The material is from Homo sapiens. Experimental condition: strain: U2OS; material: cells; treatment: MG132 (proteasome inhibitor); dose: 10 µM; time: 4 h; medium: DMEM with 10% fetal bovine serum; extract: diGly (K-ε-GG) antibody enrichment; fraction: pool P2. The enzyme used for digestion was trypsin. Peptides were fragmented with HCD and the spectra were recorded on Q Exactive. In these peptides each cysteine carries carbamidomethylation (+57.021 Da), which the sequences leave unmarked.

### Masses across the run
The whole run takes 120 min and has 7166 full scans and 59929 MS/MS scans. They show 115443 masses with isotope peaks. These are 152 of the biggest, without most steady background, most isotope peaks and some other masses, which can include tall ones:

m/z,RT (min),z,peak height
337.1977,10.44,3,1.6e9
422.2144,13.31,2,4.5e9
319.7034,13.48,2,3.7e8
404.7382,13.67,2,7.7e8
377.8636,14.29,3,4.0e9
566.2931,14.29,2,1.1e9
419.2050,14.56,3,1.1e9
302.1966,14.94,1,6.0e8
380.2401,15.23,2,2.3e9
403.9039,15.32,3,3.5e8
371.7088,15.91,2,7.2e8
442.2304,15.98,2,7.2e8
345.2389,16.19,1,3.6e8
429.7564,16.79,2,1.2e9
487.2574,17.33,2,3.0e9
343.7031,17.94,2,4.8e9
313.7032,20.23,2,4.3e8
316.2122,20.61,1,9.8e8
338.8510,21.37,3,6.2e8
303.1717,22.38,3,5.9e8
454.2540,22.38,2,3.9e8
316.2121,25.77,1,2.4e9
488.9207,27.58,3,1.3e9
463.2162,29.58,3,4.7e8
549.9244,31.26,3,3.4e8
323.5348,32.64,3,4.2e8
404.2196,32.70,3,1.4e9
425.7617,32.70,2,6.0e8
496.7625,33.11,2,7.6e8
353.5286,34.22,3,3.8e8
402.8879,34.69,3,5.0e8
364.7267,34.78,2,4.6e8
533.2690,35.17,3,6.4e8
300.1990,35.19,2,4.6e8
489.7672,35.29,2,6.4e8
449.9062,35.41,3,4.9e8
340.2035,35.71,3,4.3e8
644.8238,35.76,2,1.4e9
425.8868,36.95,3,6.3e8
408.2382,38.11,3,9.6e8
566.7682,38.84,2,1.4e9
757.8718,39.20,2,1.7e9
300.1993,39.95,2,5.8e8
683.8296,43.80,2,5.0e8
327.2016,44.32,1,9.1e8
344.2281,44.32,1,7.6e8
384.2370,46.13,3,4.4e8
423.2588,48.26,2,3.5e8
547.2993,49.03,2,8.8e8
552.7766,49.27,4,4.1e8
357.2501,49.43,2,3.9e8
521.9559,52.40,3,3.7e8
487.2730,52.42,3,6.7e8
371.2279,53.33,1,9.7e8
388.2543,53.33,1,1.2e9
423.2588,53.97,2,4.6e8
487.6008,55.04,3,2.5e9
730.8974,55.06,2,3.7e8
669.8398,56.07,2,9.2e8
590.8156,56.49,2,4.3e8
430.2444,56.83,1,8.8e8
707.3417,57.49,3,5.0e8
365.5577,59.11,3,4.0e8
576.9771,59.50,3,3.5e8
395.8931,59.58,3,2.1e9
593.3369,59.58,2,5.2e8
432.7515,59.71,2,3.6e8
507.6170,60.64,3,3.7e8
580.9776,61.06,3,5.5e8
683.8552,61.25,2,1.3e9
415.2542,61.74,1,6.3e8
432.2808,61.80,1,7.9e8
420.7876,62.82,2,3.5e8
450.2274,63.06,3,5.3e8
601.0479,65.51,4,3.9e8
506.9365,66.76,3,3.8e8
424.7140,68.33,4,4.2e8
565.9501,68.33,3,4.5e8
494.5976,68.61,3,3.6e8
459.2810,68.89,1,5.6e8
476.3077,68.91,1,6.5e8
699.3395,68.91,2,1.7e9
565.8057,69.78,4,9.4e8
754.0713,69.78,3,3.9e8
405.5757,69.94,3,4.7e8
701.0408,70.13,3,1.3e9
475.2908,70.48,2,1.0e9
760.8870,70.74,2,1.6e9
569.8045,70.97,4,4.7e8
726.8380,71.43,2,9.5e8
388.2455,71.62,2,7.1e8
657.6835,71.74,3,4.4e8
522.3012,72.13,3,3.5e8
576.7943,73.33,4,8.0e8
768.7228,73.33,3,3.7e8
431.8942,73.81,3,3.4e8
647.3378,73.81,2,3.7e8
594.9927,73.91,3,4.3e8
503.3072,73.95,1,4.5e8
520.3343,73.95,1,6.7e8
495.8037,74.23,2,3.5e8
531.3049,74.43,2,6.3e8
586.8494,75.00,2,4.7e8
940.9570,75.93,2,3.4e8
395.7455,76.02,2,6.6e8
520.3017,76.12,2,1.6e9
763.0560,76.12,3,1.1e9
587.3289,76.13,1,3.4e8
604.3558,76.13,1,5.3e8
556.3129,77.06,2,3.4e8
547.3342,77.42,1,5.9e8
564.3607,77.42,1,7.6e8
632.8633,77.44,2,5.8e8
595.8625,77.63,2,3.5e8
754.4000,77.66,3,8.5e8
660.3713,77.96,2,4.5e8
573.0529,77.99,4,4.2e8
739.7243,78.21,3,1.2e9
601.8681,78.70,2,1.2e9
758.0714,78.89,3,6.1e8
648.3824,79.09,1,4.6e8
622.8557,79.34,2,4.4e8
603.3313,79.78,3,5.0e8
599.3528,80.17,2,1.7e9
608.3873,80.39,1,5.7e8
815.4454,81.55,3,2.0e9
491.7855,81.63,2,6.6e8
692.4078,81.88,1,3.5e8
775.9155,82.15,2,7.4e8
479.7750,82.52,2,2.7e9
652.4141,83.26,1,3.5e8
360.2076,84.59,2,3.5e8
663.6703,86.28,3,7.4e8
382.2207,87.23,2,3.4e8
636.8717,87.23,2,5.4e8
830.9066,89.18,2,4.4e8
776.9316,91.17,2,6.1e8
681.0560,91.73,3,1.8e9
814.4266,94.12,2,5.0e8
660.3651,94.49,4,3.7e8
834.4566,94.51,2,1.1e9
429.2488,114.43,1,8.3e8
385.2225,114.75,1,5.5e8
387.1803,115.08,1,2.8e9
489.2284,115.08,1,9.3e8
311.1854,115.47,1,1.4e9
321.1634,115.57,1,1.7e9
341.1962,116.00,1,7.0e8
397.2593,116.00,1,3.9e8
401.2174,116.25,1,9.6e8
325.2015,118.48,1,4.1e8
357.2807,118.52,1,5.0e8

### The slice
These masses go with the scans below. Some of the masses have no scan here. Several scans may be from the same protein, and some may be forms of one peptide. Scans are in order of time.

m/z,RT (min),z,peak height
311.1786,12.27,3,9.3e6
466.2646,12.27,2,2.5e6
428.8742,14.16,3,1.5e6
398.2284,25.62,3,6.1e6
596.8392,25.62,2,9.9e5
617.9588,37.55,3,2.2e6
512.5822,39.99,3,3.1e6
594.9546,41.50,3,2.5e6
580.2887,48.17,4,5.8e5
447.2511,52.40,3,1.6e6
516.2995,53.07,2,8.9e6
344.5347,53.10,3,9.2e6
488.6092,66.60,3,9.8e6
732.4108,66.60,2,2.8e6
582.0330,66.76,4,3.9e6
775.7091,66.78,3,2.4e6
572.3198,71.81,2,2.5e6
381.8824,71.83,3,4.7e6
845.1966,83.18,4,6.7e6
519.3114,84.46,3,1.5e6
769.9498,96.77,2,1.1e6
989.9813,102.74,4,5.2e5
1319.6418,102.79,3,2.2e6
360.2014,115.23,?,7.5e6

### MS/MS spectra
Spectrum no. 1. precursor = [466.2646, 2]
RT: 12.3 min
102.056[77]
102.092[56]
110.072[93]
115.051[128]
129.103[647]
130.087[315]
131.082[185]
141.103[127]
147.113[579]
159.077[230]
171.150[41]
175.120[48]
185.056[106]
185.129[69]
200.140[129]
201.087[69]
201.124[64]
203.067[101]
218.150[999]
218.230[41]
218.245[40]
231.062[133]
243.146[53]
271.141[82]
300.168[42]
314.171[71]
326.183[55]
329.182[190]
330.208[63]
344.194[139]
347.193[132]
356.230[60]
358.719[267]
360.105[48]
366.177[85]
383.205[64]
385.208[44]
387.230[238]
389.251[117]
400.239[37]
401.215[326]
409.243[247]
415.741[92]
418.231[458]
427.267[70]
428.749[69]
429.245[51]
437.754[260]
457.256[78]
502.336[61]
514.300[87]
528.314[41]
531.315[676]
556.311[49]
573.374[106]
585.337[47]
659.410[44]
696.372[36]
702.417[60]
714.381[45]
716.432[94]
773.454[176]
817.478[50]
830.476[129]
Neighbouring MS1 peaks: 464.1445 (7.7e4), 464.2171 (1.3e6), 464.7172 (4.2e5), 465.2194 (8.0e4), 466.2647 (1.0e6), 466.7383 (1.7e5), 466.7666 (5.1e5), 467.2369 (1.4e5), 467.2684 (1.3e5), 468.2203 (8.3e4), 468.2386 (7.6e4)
Identified fragments:
imm. E 102.056
y(1)-18 129.103
y(1)-17 130.087
a(2) 131.082
y(1) 147.113
b(2) 159.077
int(LA) 185.129
y(2)-18 200.140
int(AE) 201.087
y(2)-17 201.124
y(2) 218.150
int(GK(gg)) 300.168
int(LAE) 314.171
y(3)-18 329.182
y(3) 347.193
int(K(gg)L) 356.230
b(3)-18 383.205
int(LAEA) 385.208
y(6)(2+) 387.230
b(3) 401.215
y(7)(2+) 415.741
y(4) 418.231
int(K(gg)LA) 427.267
parent-18(2+) 457.256
b(4) 514.300
y(5) 531.315
int(K(gg)LAE) 556.311
b(5) 585.337
b(6)-18 696.372
b(6) 714.381
y(6) 773.454
y(7) 830.476
Putative IDs:
  TGK(gg)LAEAK (prob. 0.99)

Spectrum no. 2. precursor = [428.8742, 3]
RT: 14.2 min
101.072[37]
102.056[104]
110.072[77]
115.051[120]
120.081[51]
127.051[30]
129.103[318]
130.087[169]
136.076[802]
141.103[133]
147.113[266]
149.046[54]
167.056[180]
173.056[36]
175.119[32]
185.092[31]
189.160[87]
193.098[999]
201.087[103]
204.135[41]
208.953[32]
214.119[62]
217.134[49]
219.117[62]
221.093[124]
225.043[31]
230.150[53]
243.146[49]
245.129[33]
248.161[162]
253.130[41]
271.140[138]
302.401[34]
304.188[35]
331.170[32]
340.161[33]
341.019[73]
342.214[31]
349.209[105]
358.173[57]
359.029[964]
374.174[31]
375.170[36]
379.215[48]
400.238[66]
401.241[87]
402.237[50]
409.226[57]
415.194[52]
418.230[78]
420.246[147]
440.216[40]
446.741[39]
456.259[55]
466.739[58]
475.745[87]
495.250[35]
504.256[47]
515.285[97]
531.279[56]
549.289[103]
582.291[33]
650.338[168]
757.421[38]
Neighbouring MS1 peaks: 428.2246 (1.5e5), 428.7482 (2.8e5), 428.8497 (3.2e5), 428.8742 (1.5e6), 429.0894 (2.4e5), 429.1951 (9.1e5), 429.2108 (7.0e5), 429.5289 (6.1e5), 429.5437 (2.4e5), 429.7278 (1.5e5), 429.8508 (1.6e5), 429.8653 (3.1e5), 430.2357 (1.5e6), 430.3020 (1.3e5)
Identified fragments:
imm. E 102.056
y(1)-18 129.103
y(1)-17 130.087
imm. Y 136.076
y(1) 147.113
int(GD) 173.056
a(2) 193.098
int(EA) 201.087
b(2) 221.093
y(2)-18 230.150
y(2) 248.161
y(3) 349.209
int(DK(gg)) 358.173
y(4)-18 402.237
int(GDK(gg)) 415.194
y(4) 420.246
y(7)(2+) 446.741
y(8)-18(2+) 495.250
y(8)(2+) 504.256
y(5)-18 531.279
y(5) 549.289
y(6) 650.338
Putative IDs:
  GYGDK(gg)TEATTK (prob. 0.99)

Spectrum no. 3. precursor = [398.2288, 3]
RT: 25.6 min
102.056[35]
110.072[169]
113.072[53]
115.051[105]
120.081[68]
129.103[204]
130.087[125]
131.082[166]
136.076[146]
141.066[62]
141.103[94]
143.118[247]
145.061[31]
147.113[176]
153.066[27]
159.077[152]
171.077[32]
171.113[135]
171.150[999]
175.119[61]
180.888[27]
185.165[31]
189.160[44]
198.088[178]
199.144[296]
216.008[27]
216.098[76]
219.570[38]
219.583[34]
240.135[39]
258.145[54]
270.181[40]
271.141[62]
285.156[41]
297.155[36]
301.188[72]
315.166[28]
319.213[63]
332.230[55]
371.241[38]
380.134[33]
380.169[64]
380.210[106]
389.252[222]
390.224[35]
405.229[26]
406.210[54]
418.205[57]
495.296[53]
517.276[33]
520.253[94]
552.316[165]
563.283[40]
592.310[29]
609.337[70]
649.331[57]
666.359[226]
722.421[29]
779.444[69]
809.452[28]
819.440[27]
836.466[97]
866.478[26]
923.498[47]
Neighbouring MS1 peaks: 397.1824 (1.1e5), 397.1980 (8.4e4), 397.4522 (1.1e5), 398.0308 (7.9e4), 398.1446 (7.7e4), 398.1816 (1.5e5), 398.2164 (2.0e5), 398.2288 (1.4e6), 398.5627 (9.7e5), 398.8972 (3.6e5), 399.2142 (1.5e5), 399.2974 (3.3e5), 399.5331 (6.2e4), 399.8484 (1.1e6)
Identified fragments:
y(1)-18 129.103
y(1)-17 130.087
int(AS-28) 131.082
imm. Y 136.076
int(AS-18) 141.066
int(VA-28) 143.118
int(SG) 145.061
y(1) 147.113
int(AS) 159.077
int(VA) 171.113
a(2) 171.150
int(ASG-18) 198.088
b(2) 199.144
int(ASG) 216.098
int(VAS-18) 240.135
int(VAS) 258.145
b(3) 270.181
int(GLN) 285.156
int(VASG) 315.166
y(2)-18 371.241
y(2) 389.252
y(5)(2+) 390.224
int(YK(gg)) 406.210
int(NYK(gg)) 520.253
y(3) 552.316
y(4)-17 649.331
y(4) 666.359
y(5) 779.444
y(6)-17 819.440
y(6) 836.466
y(7) 923.498
Putative IDs:
  VVASGLNYK(gg)K (prob. 0.99)

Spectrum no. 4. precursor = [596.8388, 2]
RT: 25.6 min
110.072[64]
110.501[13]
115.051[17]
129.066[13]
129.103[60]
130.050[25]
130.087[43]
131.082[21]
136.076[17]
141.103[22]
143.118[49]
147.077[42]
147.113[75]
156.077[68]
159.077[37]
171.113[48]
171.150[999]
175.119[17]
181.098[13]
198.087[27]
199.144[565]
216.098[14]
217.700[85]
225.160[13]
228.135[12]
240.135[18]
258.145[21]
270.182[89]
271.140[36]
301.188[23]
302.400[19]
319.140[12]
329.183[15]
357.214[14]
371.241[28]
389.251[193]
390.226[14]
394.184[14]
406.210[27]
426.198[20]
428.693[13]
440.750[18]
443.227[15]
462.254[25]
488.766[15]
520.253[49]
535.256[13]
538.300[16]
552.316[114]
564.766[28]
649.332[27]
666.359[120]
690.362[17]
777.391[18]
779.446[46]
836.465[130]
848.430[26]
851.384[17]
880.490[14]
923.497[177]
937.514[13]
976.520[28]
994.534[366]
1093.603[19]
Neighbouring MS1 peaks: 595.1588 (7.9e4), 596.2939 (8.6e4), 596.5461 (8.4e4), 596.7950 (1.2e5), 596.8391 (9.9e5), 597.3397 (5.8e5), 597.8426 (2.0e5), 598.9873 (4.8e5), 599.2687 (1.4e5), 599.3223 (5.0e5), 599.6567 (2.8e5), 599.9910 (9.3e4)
Same neutral mass as scan 3, at another charge and at about the same time. The peaks in common include scan 3's y(1), y(2), y(3), y(4), y(5), y(5)(2+), y(6) and y(7).
Identified fragments:
y(1)-18 129.103
y(1)-17 130.087
int(AS-28) 131.082
imm. Y 136.076
int(VA-28) 143.118
y(1) 147.113
int(AS) 159.077
int(VA) 171.113
a(2) 171.150
int(ASG-18) 198.087
b(2) 199.144
int(ASG) 216.098
int(LN) 228.135
int(VAS-18) 240.135
int(VAS) 258.145
b(3) 270.182
int(ASGL) 329.183
b(4) 357.214
y(2)-18 371.241
y(2) 389.251
y(5)(2+) 390.226
int(YK(gg)) 406.210
y(7)(2+) 462.254
y(8)-18(2+) 488.766
int(NYK(gg)) 520.253
y(9)-18(2+) 538.300
y(3) 552.316
y(4)-17 649.332
y(4) 666.359
y(5) 779.446
y(6) 836.465
y(7) 923.497
y(8)-18 976.520
y(8) 994.534
y(9) 1093.603
Putative IDs:
  VVASGLNYK(gg)K (prob. 0.99)

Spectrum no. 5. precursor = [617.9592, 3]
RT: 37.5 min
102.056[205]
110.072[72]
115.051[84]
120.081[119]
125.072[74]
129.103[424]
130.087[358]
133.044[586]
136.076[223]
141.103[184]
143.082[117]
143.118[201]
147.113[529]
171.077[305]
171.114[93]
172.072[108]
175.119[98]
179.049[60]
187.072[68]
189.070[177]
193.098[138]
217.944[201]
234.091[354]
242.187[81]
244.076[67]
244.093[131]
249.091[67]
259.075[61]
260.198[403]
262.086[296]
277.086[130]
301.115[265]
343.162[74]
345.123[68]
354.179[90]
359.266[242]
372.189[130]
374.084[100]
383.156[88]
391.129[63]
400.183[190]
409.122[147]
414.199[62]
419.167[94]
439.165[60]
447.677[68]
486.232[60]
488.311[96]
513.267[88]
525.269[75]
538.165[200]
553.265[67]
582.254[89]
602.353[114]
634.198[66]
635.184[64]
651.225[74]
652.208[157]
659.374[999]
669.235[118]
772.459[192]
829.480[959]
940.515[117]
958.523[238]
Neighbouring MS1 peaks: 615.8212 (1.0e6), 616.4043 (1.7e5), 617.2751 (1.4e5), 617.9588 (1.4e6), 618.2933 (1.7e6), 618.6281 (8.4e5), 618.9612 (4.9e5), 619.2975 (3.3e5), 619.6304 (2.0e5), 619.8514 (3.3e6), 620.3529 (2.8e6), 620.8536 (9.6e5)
Identified fragments:
imm. E 102.056
y(1)-18 129.103
y(1)-17 130.087
a(1) 133.044
int(GL-28) 143.118
y(1) 147.113
int(GL) 171.114
int(GN) 172.072
int(EG) 187.072
a(2) 234.091
y(2)-18 242.187
b(2)-18 244.076
int(EN) 244.093
int(TM(ox)) 249.091
int(M(ox)E-18) 259.075
y(2) 260.198
b(2) 262.086
int(M(ox)E) 277.086
int(GNE) 301.115
int(NEV) 343.162
b(3)-64 345.123
int(K(gg)E-18) 354.179
y(3) 359.266
int(K(gg)E) 372.189
int(M(ox)EN) 391.129
int(GNEV) 400.183
b(3) 409.122
int(LGNE) 414.199
b(6)-17(2+) 439.165
b(6)(2+) 447.677
int(ENK(gg)) 486.232
y(4) 488.311
b(4) 538.165
y(5) 602.353
b(5)-18 634.198
b(5)-17 635.184
b(5) 652.208
y(6) 659.374
y(7) 772.459
y(8) 829.480
y(9)-18 940.515
y(9) 958.523
Putative IDs:
  CTM(ox)ENK(gg)EGLGNEVLK (prob. 0.99)

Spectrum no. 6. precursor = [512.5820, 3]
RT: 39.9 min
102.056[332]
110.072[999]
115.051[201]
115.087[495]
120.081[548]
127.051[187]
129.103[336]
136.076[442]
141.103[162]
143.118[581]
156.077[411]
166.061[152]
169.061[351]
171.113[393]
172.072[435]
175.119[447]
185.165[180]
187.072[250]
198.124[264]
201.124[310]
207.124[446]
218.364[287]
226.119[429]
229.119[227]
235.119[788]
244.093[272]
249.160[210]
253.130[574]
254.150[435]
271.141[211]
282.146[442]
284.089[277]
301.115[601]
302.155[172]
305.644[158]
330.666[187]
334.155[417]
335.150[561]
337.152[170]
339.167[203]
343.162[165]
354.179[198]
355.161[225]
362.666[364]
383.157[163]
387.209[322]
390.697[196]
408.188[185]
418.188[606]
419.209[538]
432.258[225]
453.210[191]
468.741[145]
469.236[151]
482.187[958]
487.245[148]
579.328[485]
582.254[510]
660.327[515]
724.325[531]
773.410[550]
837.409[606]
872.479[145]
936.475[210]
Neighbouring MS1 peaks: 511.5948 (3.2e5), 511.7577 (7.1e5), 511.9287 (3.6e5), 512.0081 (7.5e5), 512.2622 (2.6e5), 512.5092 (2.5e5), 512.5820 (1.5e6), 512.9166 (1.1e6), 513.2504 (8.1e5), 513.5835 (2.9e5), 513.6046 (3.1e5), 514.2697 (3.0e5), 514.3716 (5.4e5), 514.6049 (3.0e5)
Identified fragments:
a(1) 102.056
b(2)-18 169.061
y(1) 175.119
b(2) 187.072
b(3)-18 282.146
int(GNE) 301.115
y(4)-64(2+) 330.666
y(2) 335.150
b(4)-18 339.167
int(NEV) 343.162
y(4)(2+) 362.666
y(5)-64(2+) 387.209
y(3)-64 418.188
y(5)(2+) 419.209
b(5)-18 453.210
y(6)(2+) 468.741
y(3) 482.187
b(6)-18 582.254
y(4)-64 660.327
y(4) 724.325
y(5)-64 773.410
y(5) 837.409
y(6)-64 872.479
y(6) 936.475
Putative IDs:
  EGLGNEVLK(gg)M(ox)CR (prob. 0.99)

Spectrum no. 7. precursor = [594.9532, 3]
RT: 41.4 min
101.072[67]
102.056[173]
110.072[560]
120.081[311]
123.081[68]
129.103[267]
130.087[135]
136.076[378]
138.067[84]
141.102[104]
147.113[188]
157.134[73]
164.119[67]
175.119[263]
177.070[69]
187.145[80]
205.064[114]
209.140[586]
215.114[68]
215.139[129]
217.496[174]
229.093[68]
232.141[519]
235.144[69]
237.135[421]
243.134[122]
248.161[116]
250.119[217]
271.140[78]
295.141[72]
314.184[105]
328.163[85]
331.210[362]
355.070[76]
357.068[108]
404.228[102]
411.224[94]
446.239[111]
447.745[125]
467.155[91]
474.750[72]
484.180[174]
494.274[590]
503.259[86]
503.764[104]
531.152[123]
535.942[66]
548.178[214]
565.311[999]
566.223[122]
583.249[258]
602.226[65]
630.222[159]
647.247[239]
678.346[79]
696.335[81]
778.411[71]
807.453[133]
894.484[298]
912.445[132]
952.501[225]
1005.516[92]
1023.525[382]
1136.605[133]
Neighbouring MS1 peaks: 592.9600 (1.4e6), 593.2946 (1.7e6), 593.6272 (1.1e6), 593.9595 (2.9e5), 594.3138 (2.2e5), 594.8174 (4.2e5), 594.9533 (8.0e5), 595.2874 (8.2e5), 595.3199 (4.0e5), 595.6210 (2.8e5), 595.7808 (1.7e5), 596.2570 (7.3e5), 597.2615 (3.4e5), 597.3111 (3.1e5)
Identified fragments:
imm. E 102.056
imm. Y 136.076
y(1) 175.119
a(2) 177.070
b(2) 205.064
y(2)-17 215.114
int(IE-28) 215.139
int(NN) 229.093
y(2) 232.141
int(IE) 243.134
y(3)-17 314.184
int(NNV) 328.163
y(3) 331.210
y(6)(2+) 404.228
y(7)(2+) 447.745
b(5)-64 484.180
y(4) 494.274
y(8)-18(2+) 503.259
y(8)-18(2+) M+1 503.764
b(5)-17 531.152
b(5) 548.178
y(5) 565.311
b(6)-64 583.249
b(6)-17 630.222
b(6) 647.247
b(7)-64 696.335
y(6) 807.453
y(7) 894.484
y(8)-18 1005.516
y(8) 1023.525
y(9) 1136.605
Putative IDs:
  M(ox)GDNNVIESK(gg)AYVGR (prob. 0.99)

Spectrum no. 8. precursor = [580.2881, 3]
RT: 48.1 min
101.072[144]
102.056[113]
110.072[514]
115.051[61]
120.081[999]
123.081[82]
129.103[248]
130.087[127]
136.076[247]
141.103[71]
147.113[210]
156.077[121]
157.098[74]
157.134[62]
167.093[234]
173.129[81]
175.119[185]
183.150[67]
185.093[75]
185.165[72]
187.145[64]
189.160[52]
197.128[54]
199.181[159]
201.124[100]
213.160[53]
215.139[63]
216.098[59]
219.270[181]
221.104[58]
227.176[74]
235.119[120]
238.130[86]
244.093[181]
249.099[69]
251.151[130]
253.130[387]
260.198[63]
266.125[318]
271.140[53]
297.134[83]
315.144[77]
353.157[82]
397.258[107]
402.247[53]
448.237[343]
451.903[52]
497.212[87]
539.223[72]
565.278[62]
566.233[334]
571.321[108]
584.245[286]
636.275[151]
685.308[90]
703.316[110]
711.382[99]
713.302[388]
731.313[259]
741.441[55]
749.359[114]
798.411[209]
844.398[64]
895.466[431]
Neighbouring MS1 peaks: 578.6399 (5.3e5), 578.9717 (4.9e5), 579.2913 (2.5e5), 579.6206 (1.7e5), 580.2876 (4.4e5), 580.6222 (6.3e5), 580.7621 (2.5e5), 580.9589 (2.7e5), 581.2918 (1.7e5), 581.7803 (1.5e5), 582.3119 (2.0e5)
Identified fragments: none made
Putative IDs: no confident match

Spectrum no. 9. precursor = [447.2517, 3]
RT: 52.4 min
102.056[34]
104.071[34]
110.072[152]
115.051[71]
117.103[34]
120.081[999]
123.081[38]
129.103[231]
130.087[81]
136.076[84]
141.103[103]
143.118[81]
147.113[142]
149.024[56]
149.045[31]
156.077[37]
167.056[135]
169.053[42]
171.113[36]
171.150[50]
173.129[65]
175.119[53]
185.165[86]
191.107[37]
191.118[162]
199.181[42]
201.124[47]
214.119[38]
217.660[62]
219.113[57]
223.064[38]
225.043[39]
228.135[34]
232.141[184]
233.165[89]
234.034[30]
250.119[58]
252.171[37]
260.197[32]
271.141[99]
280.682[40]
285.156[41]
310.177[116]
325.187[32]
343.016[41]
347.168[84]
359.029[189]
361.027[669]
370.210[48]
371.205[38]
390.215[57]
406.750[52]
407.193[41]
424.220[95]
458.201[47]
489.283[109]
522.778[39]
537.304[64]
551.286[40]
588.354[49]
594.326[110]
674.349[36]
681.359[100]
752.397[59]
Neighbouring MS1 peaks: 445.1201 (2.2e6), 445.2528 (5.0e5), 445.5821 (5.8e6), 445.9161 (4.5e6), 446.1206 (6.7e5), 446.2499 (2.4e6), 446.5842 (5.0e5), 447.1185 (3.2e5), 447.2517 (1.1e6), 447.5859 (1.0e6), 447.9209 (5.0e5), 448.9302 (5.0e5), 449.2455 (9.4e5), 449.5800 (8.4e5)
Identified fragments:
imm. F 120.081
y(1)-18 129.103
y(1)-17 130.087
imm. Y 136.076
y(1) 147.113
int(GLN) 285.156
y(2) 310.177
b(2) 390.215
y(3)-17 407.193
y(3) 424.220
b(3) 489.283
y(4) 537.304
b(4) 588.354
y(5) 594.326
y(6) 681.359
y(7) 752.397
Putative IDs:
  FK(gg)VVASGLNYK (prob. 0.99)

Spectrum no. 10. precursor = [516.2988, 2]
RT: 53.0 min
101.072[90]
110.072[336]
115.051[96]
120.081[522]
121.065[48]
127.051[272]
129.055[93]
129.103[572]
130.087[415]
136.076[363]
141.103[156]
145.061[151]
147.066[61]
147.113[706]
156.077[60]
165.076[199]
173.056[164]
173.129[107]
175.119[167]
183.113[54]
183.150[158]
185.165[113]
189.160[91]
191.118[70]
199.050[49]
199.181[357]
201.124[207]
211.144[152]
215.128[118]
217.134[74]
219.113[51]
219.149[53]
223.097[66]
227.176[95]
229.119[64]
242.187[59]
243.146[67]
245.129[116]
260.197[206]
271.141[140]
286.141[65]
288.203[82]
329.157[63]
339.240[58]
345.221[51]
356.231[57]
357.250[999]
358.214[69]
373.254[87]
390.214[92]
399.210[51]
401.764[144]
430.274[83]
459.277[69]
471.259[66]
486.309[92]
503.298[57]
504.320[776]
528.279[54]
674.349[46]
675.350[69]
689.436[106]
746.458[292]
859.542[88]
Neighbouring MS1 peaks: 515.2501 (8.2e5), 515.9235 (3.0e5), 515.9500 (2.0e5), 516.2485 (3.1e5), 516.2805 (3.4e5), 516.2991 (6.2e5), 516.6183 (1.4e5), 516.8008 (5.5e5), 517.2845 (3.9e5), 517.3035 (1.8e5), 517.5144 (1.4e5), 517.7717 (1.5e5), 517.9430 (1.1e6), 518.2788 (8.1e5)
Identified fragments:
imm. F 120.081
y(1)-18 129.103
y(1)-17 130.087
a(2) 145.061
y(1) 147.113
b(2) 173.056
int(PL-28) 183.150
int(DL-28) 201.124
int(PL) 211.144
int(FP-28) 217.134
int(DL) 229.119
y(2)-18 242.187
int(FP) 245.129
y(2) 260.197
b(3) 286.141
y(3)-18 339.240
int(LK(gg)) 356.231
y(3) 357.250
int(FPL) 358.214
int(K(gg)F) 390.214
y(6)(2+) 430.274
int(DLK(gg)) 471.259
y(4)-18 486.309
int(LK(gg)F) 503.298
y(4) 504.320
b(4) 528.279
b(5) 675.350
y(5) 746.458
y(6) 859.542
Putative IDs:
  GDLK(gg)FPLK (prob. 0.99)

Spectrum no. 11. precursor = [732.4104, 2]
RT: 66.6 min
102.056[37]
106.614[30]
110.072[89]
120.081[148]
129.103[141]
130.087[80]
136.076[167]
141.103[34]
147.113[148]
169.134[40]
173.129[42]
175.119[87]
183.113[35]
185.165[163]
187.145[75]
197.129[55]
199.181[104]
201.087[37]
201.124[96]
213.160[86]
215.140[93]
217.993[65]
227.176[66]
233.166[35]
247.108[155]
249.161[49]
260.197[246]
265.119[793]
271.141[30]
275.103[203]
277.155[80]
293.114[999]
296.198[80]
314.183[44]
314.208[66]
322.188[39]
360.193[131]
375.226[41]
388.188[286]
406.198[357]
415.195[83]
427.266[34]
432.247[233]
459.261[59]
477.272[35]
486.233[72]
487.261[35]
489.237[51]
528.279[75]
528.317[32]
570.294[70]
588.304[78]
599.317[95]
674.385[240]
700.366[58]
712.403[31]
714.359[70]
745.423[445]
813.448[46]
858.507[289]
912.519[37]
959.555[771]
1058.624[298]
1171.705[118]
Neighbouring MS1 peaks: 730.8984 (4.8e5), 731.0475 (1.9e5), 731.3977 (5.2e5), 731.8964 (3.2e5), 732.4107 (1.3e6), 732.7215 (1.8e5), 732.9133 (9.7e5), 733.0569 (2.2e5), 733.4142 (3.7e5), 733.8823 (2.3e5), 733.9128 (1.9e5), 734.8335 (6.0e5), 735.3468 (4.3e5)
Identified fragments:
a(1) 102.056
y(1)-18 129.103
y(1)-17 130.087
imm. Y 136.076
y(1) 147.113
int(VT-28) 173.129
int(VT-18) 183.113
int(LV-28) 185.165
int(TL-28) 187.145
int(TL-18) 197.129
int(VT) 201.124
int(LV) 213.160
int(TL) 215.140
int(YL-28) 249.161
y(2) 260.197
a(2) 265.119
b(2)-18 275.103
int(YL) 277.155
b(2) 293.114
int(LVT-18) 296.198
int(AK(gg)) 314.183
int(LVT) 314.208
y(3) 375.226
b(3)-18 388.188
b(3) 406.198
int(K(gg)GD) 415.195
int(LAK(gg)) 427.266
y(4) 432.247
int(YLVT) 477.272
int(AK(gg)GD) 486.233
b(4)-18 487.261
int(K(gg)GDL) 528.279
int(TLAK(gg)) 528.317
b(5)-18 588.304
y(5) 674.385
y(6) 745.423
y(7) 858.507
y(8) 959.555
y(9) 1058.624
y(10) 1171.705
Putative IDs:
  EYLVTLAK(gg)GDLK (prob. 0.99)

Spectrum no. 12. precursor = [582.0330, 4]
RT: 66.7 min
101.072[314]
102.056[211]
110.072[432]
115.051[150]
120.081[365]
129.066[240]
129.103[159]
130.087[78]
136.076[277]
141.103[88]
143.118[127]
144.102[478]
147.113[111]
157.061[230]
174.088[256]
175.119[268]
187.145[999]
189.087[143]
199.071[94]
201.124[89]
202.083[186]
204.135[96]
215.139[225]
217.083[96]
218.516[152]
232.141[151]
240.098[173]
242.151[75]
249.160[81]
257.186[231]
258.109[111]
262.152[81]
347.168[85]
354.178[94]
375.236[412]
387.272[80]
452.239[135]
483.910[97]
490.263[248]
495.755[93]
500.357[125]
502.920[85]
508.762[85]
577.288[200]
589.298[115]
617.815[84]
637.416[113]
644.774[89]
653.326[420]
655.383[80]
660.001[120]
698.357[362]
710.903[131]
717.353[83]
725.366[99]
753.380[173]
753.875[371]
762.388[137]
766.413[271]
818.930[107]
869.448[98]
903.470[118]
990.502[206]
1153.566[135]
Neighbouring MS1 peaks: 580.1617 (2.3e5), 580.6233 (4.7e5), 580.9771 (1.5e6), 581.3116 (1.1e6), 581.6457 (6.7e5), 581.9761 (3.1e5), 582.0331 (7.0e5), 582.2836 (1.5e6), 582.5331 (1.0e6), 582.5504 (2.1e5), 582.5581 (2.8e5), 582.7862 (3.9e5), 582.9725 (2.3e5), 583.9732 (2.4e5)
Identified fragments:
imm. Q 101.072
imm. E 102.056
imm. H 110.072
imm. Y 136.076
a(2) 174.088
y(1) 175.119
int(TL-28) 187.145
int(SE-28) 189.087
int(SE-18) 199.071
int(LS) 201.124
b(2) 202.083
int(TL) 215.139
int(SE) 217.083
int(EQ-18) 240.098
int(LQ) 242.151
int(EQ) 258.109
y(2) 262.152
y(3) 375.236
y(7)(2+) 452.239
y(4) 490.263
y(8)(2+) 495.755
y(9)(2+) 577.288
y(5) 653.326
y(10)(2+) 698.357
y(11)-18(2+) 753.380
y(11)-17(2+) 753.875
y(11)(2+) 762.388
y(6) 766.413
y(12)(2+) 818.930
y(13)(2+) 869.448
y(7) 903.470
y(8) 990.502
y(9) 1153.566
Putative IDs:
  NSEQETLQK(gg)YSHLYDLSR (prob. 0.99)

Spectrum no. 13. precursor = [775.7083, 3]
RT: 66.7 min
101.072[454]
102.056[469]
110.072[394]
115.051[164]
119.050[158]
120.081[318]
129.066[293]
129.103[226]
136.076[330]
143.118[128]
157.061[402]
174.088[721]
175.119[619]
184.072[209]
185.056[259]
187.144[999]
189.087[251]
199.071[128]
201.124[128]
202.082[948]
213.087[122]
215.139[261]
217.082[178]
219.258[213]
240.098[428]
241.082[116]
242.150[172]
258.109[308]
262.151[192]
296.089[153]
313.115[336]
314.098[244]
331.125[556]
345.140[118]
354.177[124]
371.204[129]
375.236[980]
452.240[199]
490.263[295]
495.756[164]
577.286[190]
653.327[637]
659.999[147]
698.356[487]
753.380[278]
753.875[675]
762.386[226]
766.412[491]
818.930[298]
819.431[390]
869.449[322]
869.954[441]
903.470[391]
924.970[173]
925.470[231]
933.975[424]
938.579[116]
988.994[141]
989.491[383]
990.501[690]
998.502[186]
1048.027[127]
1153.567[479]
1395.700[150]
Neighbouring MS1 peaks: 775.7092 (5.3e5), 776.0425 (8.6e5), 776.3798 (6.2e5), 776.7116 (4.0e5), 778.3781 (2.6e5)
Same neutral mass as scan 12, at another charge and at about the same time. Shared peaks include scan 12's y(8), y(8)(2+), y(9), y(9)(2+), y(10)(2+), y(11)(2+), y(12)(2+) and y(13)(2+).
Identified fragments:
imm. Q 101.072
imm. E 102.056
imm. H 110.072
imm. Y 136.076
a(2) 174.088
y(1) 175.119
b(2)-18 184.072
b(2)-17 185.056
int(TL-28) 187.144
int(SE-28) 189.087
int(SE-18) 199.071
int(LS) 201.124
b(2) 202.082
int(TL) 215.139
int(SE) 217.082
int(EQ-18) 240.098
int(LQ) 242.150
int(EQ) 258.109
y(2) 262.151
b(3)-18 313.115
b(3)-17 314.098
b(3) 331.125
int(SEQ) 345.140
int(QK(gg)) 371.204
y(3) 375.236
y(7)(2+) 452.240
y(4) 490.263
y(8)(2+) 495.756
y(9)(2+) 577.286
y(5) 653.327
y(10)(2+) 698.356
y(11)-18(2+) 753.380
y(11)-17(2+) 753.875
y(11)(2+) 762.386
y(6) 766.412
y(12)(2+) 818.930
y(12)(2+) M+1 819.431
y(13)(2+) 869.449
y(13)(2+) M+1 869.954
y(7) 903.470
y(14)-18(2+) 924.970
y(14)-18(2+) M+1 925.470
y(14)(2+) 933.975
y(15)-18(2+) 988.994
y(15)-17(2+) 989.491
y(8) 990.501
y(9) 1153.567
y(10) 1395.700
Putative IDs:
  NSEQETLQK(gg)YSHLYDLSR (prob. 0.99)

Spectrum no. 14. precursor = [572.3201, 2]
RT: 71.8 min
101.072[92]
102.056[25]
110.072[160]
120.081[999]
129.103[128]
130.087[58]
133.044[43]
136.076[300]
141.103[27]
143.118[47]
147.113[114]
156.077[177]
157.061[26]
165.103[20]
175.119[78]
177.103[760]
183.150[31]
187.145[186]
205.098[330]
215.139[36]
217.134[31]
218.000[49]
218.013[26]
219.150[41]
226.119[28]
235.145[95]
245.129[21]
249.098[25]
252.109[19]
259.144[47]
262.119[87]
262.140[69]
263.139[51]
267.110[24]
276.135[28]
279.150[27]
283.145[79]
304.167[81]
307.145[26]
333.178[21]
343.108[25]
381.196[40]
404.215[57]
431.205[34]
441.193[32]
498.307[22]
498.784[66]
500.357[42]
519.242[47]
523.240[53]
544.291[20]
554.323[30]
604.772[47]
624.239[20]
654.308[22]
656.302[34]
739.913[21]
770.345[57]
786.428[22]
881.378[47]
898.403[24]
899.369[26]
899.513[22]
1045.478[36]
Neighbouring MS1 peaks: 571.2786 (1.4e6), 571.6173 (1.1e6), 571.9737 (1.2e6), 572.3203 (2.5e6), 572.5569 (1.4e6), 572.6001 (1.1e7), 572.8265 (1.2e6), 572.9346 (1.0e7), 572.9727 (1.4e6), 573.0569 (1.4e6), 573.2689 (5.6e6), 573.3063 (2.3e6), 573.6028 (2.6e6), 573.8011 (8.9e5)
Identified fragments:
imm. Q 101.072
imm. H 110.072
imm. F 120.081
y(1) 156.077
a(2) 217.134
b(2) 245.129
y(2)-17 267.110
y(3) 431.205
y(7)(2+) 498.784
y(4) 544.291
y(5) 786.428
y(6) 899.513
Putative IDs:
  FPLK(gg)IFQH (prob. 0.90)

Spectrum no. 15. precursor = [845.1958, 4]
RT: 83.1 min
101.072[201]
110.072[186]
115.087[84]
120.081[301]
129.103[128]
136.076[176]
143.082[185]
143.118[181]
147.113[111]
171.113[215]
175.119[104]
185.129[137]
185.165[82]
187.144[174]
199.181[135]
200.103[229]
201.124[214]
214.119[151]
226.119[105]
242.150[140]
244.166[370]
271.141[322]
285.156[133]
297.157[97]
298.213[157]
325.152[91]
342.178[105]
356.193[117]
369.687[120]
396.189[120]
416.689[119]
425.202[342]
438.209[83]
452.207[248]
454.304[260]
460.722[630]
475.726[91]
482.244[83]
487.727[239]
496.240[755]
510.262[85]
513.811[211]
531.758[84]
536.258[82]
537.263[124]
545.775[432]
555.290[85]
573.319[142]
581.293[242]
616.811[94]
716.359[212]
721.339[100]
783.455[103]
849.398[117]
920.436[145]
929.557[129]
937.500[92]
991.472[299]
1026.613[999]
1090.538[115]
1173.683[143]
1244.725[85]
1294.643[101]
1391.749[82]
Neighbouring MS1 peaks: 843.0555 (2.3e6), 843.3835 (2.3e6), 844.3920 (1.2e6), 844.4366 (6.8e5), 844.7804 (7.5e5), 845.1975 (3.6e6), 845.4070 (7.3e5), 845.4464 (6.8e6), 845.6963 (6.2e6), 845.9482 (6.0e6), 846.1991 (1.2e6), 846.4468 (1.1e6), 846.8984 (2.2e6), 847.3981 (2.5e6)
Identified fragments:
imm. Q 101.072
imm. H 110.072
a(2) 115.087
imm. F 120.081
y(1)-18 129.103
b(2) 143.082
int(AV-28) 143.118
y(1) 147.113
int(AV) 171.113
int(AL) 185.129
int(AQ) 200.103
int(TV) 201.124
int(AAA) 214.119
int(PGA) 226.119
int(AAV) 242.150
y(2) 244.166
b(3) 271.141
int(AAAA) 285.156
int(AAQA) 342.178
b(8)-17(2+) 416.689
b(8)(2+) 425.202
b(9)-17(2+) 452.207
y(4) 454.304
b(9)(2+) 460.722
b(10)-17(2+) 487.727
b(10)(2+) 496.240
y(10)(2+) 513.811
b(5) 536.258
b(11)-17(2+) 537.263
b(11)(2+) 545.775
int(PPGALH) 573.319
b(12)(2+) 581.293
b(13)(2+) 616.811
b(15)(2+) 716.359
b(7) 721.339
b(8) 849.398
b(9) 920.436
y(9) 929.557
b(10) 991.472
y(10) 1026.613
b(11) 1090.538
y(11) 1173.683
y(12) 1244.725
y(13) 1391.749
Putative IDs:
  AAQHQANQAAVAAQAAAAAATVM(ox)AFPPGALHPLPK (prob. 0.99)

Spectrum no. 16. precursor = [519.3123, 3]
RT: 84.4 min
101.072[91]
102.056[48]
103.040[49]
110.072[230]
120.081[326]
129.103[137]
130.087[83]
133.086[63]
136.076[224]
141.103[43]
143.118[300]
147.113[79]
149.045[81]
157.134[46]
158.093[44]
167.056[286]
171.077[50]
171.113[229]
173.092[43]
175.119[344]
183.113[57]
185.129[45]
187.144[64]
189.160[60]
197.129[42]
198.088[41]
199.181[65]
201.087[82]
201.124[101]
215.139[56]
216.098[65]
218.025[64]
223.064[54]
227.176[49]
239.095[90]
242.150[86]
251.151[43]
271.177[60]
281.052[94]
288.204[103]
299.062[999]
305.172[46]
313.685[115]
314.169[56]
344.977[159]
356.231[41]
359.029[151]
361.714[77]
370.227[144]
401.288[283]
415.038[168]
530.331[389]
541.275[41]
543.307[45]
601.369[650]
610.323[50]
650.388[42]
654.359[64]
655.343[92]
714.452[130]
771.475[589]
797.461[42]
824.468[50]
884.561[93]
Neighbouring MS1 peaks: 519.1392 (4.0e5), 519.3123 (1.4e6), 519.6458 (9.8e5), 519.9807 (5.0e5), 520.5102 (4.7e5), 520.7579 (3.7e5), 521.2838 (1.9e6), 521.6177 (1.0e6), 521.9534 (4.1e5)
Identified fragments:
a(1) 101.072
imm. E 102.056
y(1)-17 158.093
y(1) 175.119
b(2)-18 198.088
b(2) 216.098
int(GLA) 242.150
y(2)-17 271.177
y(2) 288.204
y(3) 401.288
y(4) 530.331
b(4)-18 541.275
y(5) 601.369
b(5)-18 654.359
b(5)-17 655.343
y(6) 714.452
y(7) 771.475
b(7)-18 824.468
y(8) 884.561
Putative IDs:
  QSTK(gg)LLGLAELLR (prob. 0.99)

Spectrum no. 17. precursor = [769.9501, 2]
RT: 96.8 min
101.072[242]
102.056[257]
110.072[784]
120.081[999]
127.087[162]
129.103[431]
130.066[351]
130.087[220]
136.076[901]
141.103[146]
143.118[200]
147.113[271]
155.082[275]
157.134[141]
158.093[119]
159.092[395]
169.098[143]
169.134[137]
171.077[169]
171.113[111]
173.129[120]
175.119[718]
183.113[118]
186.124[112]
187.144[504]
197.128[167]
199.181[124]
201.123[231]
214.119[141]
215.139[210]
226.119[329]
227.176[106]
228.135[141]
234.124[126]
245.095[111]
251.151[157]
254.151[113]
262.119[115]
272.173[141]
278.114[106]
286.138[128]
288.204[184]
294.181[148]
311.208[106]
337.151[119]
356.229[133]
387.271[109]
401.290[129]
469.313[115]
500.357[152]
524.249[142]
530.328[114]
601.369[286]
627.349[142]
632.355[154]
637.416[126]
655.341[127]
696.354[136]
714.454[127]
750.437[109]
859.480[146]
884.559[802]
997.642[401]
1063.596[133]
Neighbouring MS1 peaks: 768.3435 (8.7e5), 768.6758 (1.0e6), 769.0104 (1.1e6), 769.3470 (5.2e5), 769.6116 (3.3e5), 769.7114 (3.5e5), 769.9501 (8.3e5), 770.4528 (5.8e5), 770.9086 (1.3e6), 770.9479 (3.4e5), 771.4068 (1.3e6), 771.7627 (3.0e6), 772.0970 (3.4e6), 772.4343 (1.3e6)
Compared with scan 16, the neutral mass is about 17.03 Da lighter. Shared peaks include that scan's y(1), y(2), y(3), y(4), y(5), y(6) and y(8).
Identified fragments:
imm. Q 101.072
imm. E 102.056
y(1)-17 158.093
a(2) 171.077
y(1) 175.119
y(2) 288.204
y(3) 401.290
int(K(gg)LL) 469.313
b(4)-18 524.249
y(4) 530.328
y(5) 601.369
a(5) 627.349
b(5) 655.341
y(6) 714.454
y(8) 884.559
y(9) 997.642
Putative IDs:
  (pyro)-QSTK(gg)LLGLAELLR (prob. 0.99)

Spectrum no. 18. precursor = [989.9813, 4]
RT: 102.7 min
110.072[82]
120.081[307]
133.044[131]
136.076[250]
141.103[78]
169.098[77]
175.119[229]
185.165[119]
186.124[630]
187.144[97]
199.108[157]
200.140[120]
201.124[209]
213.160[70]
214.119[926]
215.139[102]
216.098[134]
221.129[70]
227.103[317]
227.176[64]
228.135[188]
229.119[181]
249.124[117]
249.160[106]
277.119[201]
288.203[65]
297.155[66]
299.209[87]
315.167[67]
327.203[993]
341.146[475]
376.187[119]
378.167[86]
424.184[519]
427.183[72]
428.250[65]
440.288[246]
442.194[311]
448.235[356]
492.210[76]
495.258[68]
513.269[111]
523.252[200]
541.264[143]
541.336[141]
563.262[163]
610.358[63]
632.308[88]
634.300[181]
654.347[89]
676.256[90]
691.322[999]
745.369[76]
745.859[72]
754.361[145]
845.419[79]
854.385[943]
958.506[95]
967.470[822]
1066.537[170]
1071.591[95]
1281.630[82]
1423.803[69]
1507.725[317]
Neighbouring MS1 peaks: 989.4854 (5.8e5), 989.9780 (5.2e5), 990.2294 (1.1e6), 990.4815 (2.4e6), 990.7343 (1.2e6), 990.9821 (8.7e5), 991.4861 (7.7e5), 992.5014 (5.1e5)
Identified fragments:
imm. F 120.081
imm. C(cam) 133.044
imm. Y 136.076
y(1) 175.119
int(VI-28) 185.165
a(2) 186.124
int(LT-28) 187.144
int(PE-28) 199.108
int(NL-28) 200.140
int(TV) 201.124
int(VI) 213.160
b(2) 214.119
int(LT) 215.139
int(NT) 216.098
int(TF-28) 221.129
int(PE) 227.103
int(IL) 227.176
int(NL) 228.135
int(EV) 229.119
int(TF) 249.124
int(FE) 277.119
y(2) 288.203
int(NTV-18) 297.155
a(3) 299.209
int(NTV) 315.167
b(3) 327.203
int(PEN) 341.146
int(FEV) 376.187
int(TFE) 378.167
int(NTVI) 428.250
b(4) 440.288
int(PENT) 442.194
y(3) 448.235
int(NTFE) 492.210
int(PENTV) 541.264
b(5) 541.336
y(4) 563.262
b(6)-18 610.358
y(11)-18(2+) 632.308
y(5) 634.300
int(PENTVI) 654.347
y(6) 691.322
y(13)-17(2+) 745.859
y(13)(2+) 754.361
b(8) 845.419
y(7) 854.385
b(9) 958.506
y(8) 967.470
y(9) 1066.537
b(10) 1071.591
y(11) 1281.630
y(13) 1507.725
Putative IDs:
  NVILTSGCIIGACCNLNTFEVIPENTVIYGADCLR (prob. 0.99)

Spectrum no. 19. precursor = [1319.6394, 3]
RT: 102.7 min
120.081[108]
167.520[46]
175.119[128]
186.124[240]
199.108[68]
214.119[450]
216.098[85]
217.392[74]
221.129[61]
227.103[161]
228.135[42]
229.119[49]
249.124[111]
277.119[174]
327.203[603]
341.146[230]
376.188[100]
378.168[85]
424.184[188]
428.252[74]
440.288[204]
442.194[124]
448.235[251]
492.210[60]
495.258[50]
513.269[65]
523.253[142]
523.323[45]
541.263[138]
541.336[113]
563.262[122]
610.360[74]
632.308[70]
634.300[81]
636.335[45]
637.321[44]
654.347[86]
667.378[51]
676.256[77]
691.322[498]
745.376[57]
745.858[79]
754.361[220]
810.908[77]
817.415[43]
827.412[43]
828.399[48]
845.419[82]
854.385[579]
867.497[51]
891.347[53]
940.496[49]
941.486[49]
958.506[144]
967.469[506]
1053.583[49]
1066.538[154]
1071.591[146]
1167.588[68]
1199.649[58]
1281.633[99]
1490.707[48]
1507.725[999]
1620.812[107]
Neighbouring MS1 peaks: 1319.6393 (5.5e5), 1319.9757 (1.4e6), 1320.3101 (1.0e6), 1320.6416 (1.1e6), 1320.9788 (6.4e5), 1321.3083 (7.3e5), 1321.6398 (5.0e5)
The same neutral mass as scan 18, at another charge and at about the same time. Shared peaks include scan 18's y(5), y(6), y(7), y(8), y(9), y(11), y(13) and y(13)(2+).
Identified fragments:
imm. F 120.081
y(1) 175.119
a(2) 186.124
int(PE-28) 199.108
b(2) 214.119
int(NT) 216.098
int(TF-28) 221.129
int(PE) 227.103
int(NL) 228.135
int(EV) 229.119
int(TF) 249.124
int(FE) 277.119
b(3) 327.203
int(PEN) 341.146
int(FEV) 376.188
int(TFE) 378.168
int(NTVI) 428.252
b(4) 440.288
int(PENT) 442.194
y(3) 448.235
int(NTFE) 492.210
b(5)-18 523.323
int(PENTV) 541.263
b(5) 541.336
y(4) 563.262
b(6)-18 610.360
y(11)-18(2+) 632.308
y(5) 634.300
int(PENTVI) 654.347
b(7)-18 667.378
y(6) 691.322
y(13)-17(2+) 745.858
y(13)(2+) 754.361
y(14)(2+) 810.908
b(8)-18 827.412
b(8)-17 828.399
b(8) 845.419
y(7) 854.385
b(9)-18 940.496
b(9)-17 941.486
b(9) 958.506
y(8) 967.469
b(10)-18 1053.583
y(9) 1066.538
b(10) 1071.591
y(10) 1167.588
b(12) 1199.649
y(11) 1281.633
y(13)-17 1490.707
y(13) 1507.725
y(14) 1620.812
Putative IDs:
  NVILTSGCIIGACCNLNTFEVIPENTVIYGADCLR (prob. 0.99)

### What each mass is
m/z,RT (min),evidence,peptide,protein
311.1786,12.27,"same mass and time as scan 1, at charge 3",TGK(gg)LAEAK,NBAS
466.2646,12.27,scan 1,TGK(gg)LAEAK,NBAS
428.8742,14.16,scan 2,GYGDK(gg)TEATTK,NBAS
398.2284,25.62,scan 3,VVASGLNYK(gg)K,NBAS
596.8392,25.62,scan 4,VVASGLNYK(gg)K,NBAS
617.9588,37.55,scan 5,CTM(ox)ENK(gg)EGLGNEVLK,NBAS
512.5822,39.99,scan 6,EGLGNEVLK(gg)M(ox)CR,NBAS
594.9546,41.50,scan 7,M(ox)GDNNVIESK(gg)AYVGR,DCTN6
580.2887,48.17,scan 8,not assigned,-
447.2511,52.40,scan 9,FK(gg)VVASGLNYK,NBAS
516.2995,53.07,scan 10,GDLK(gg)FPLK,NBAS
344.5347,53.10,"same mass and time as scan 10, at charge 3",GDLK(gg)FPLK,NBAS
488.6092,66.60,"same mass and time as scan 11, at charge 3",EYLVTLAK(gg)GDLK,NBAS
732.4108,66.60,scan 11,EYLVTLAK(gg)GDLK,NBAS
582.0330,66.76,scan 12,NSEQETLQK(gg)YSHLYDLSR,NBAS
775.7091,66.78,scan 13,NSEQETLQK(gg)YSHLYDLSR,NBAS
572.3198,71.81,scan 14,FPLK(gg)IFQH,NBAS
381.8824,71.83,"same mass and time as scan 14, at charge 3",FPLK(gg)IFQH,NBAS
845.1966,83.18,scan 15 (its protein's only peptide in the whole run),AAQHQANQAAVAAQAAAAAATVM(ox)AFPPGALHPLPK,MBNL2 (rests on one peptide)
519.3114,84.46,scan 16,QSTK(gg)LLGLAELLR,NBAS
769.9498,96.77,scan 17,(pyro)-QSTK(gg)LLGLAELLR,NBAS
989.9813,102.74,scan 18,NVILTSGCIIGACCNLNTFEVIPENTVIYGADCLR,DCTN6
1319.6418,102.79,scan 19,NVILTSGCIIGACCNLNTFEVIPENTVIYGADCLR,DCTN6
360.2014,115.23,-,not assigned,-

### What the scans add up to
- Scans 1, 2, 3, 4, 5, 6, 9, 10, 11, 12, 13, 14, 16 and 17: 11 peptides of NBAS subunit of NRZ tethering complex (NBAS, A2RRP1). These scans cover residues 956-975, 1022-1032, 1258-1270, 1510-1517, 1791-1802, 1978-1995 and 2208-2225 of its 2371 residues.
- Scans 7, 18 and 19: 2 peptides of Dynactin subunit 6 (DCTN6, O00399). These scans cover residues 101-150 of its 190 residues.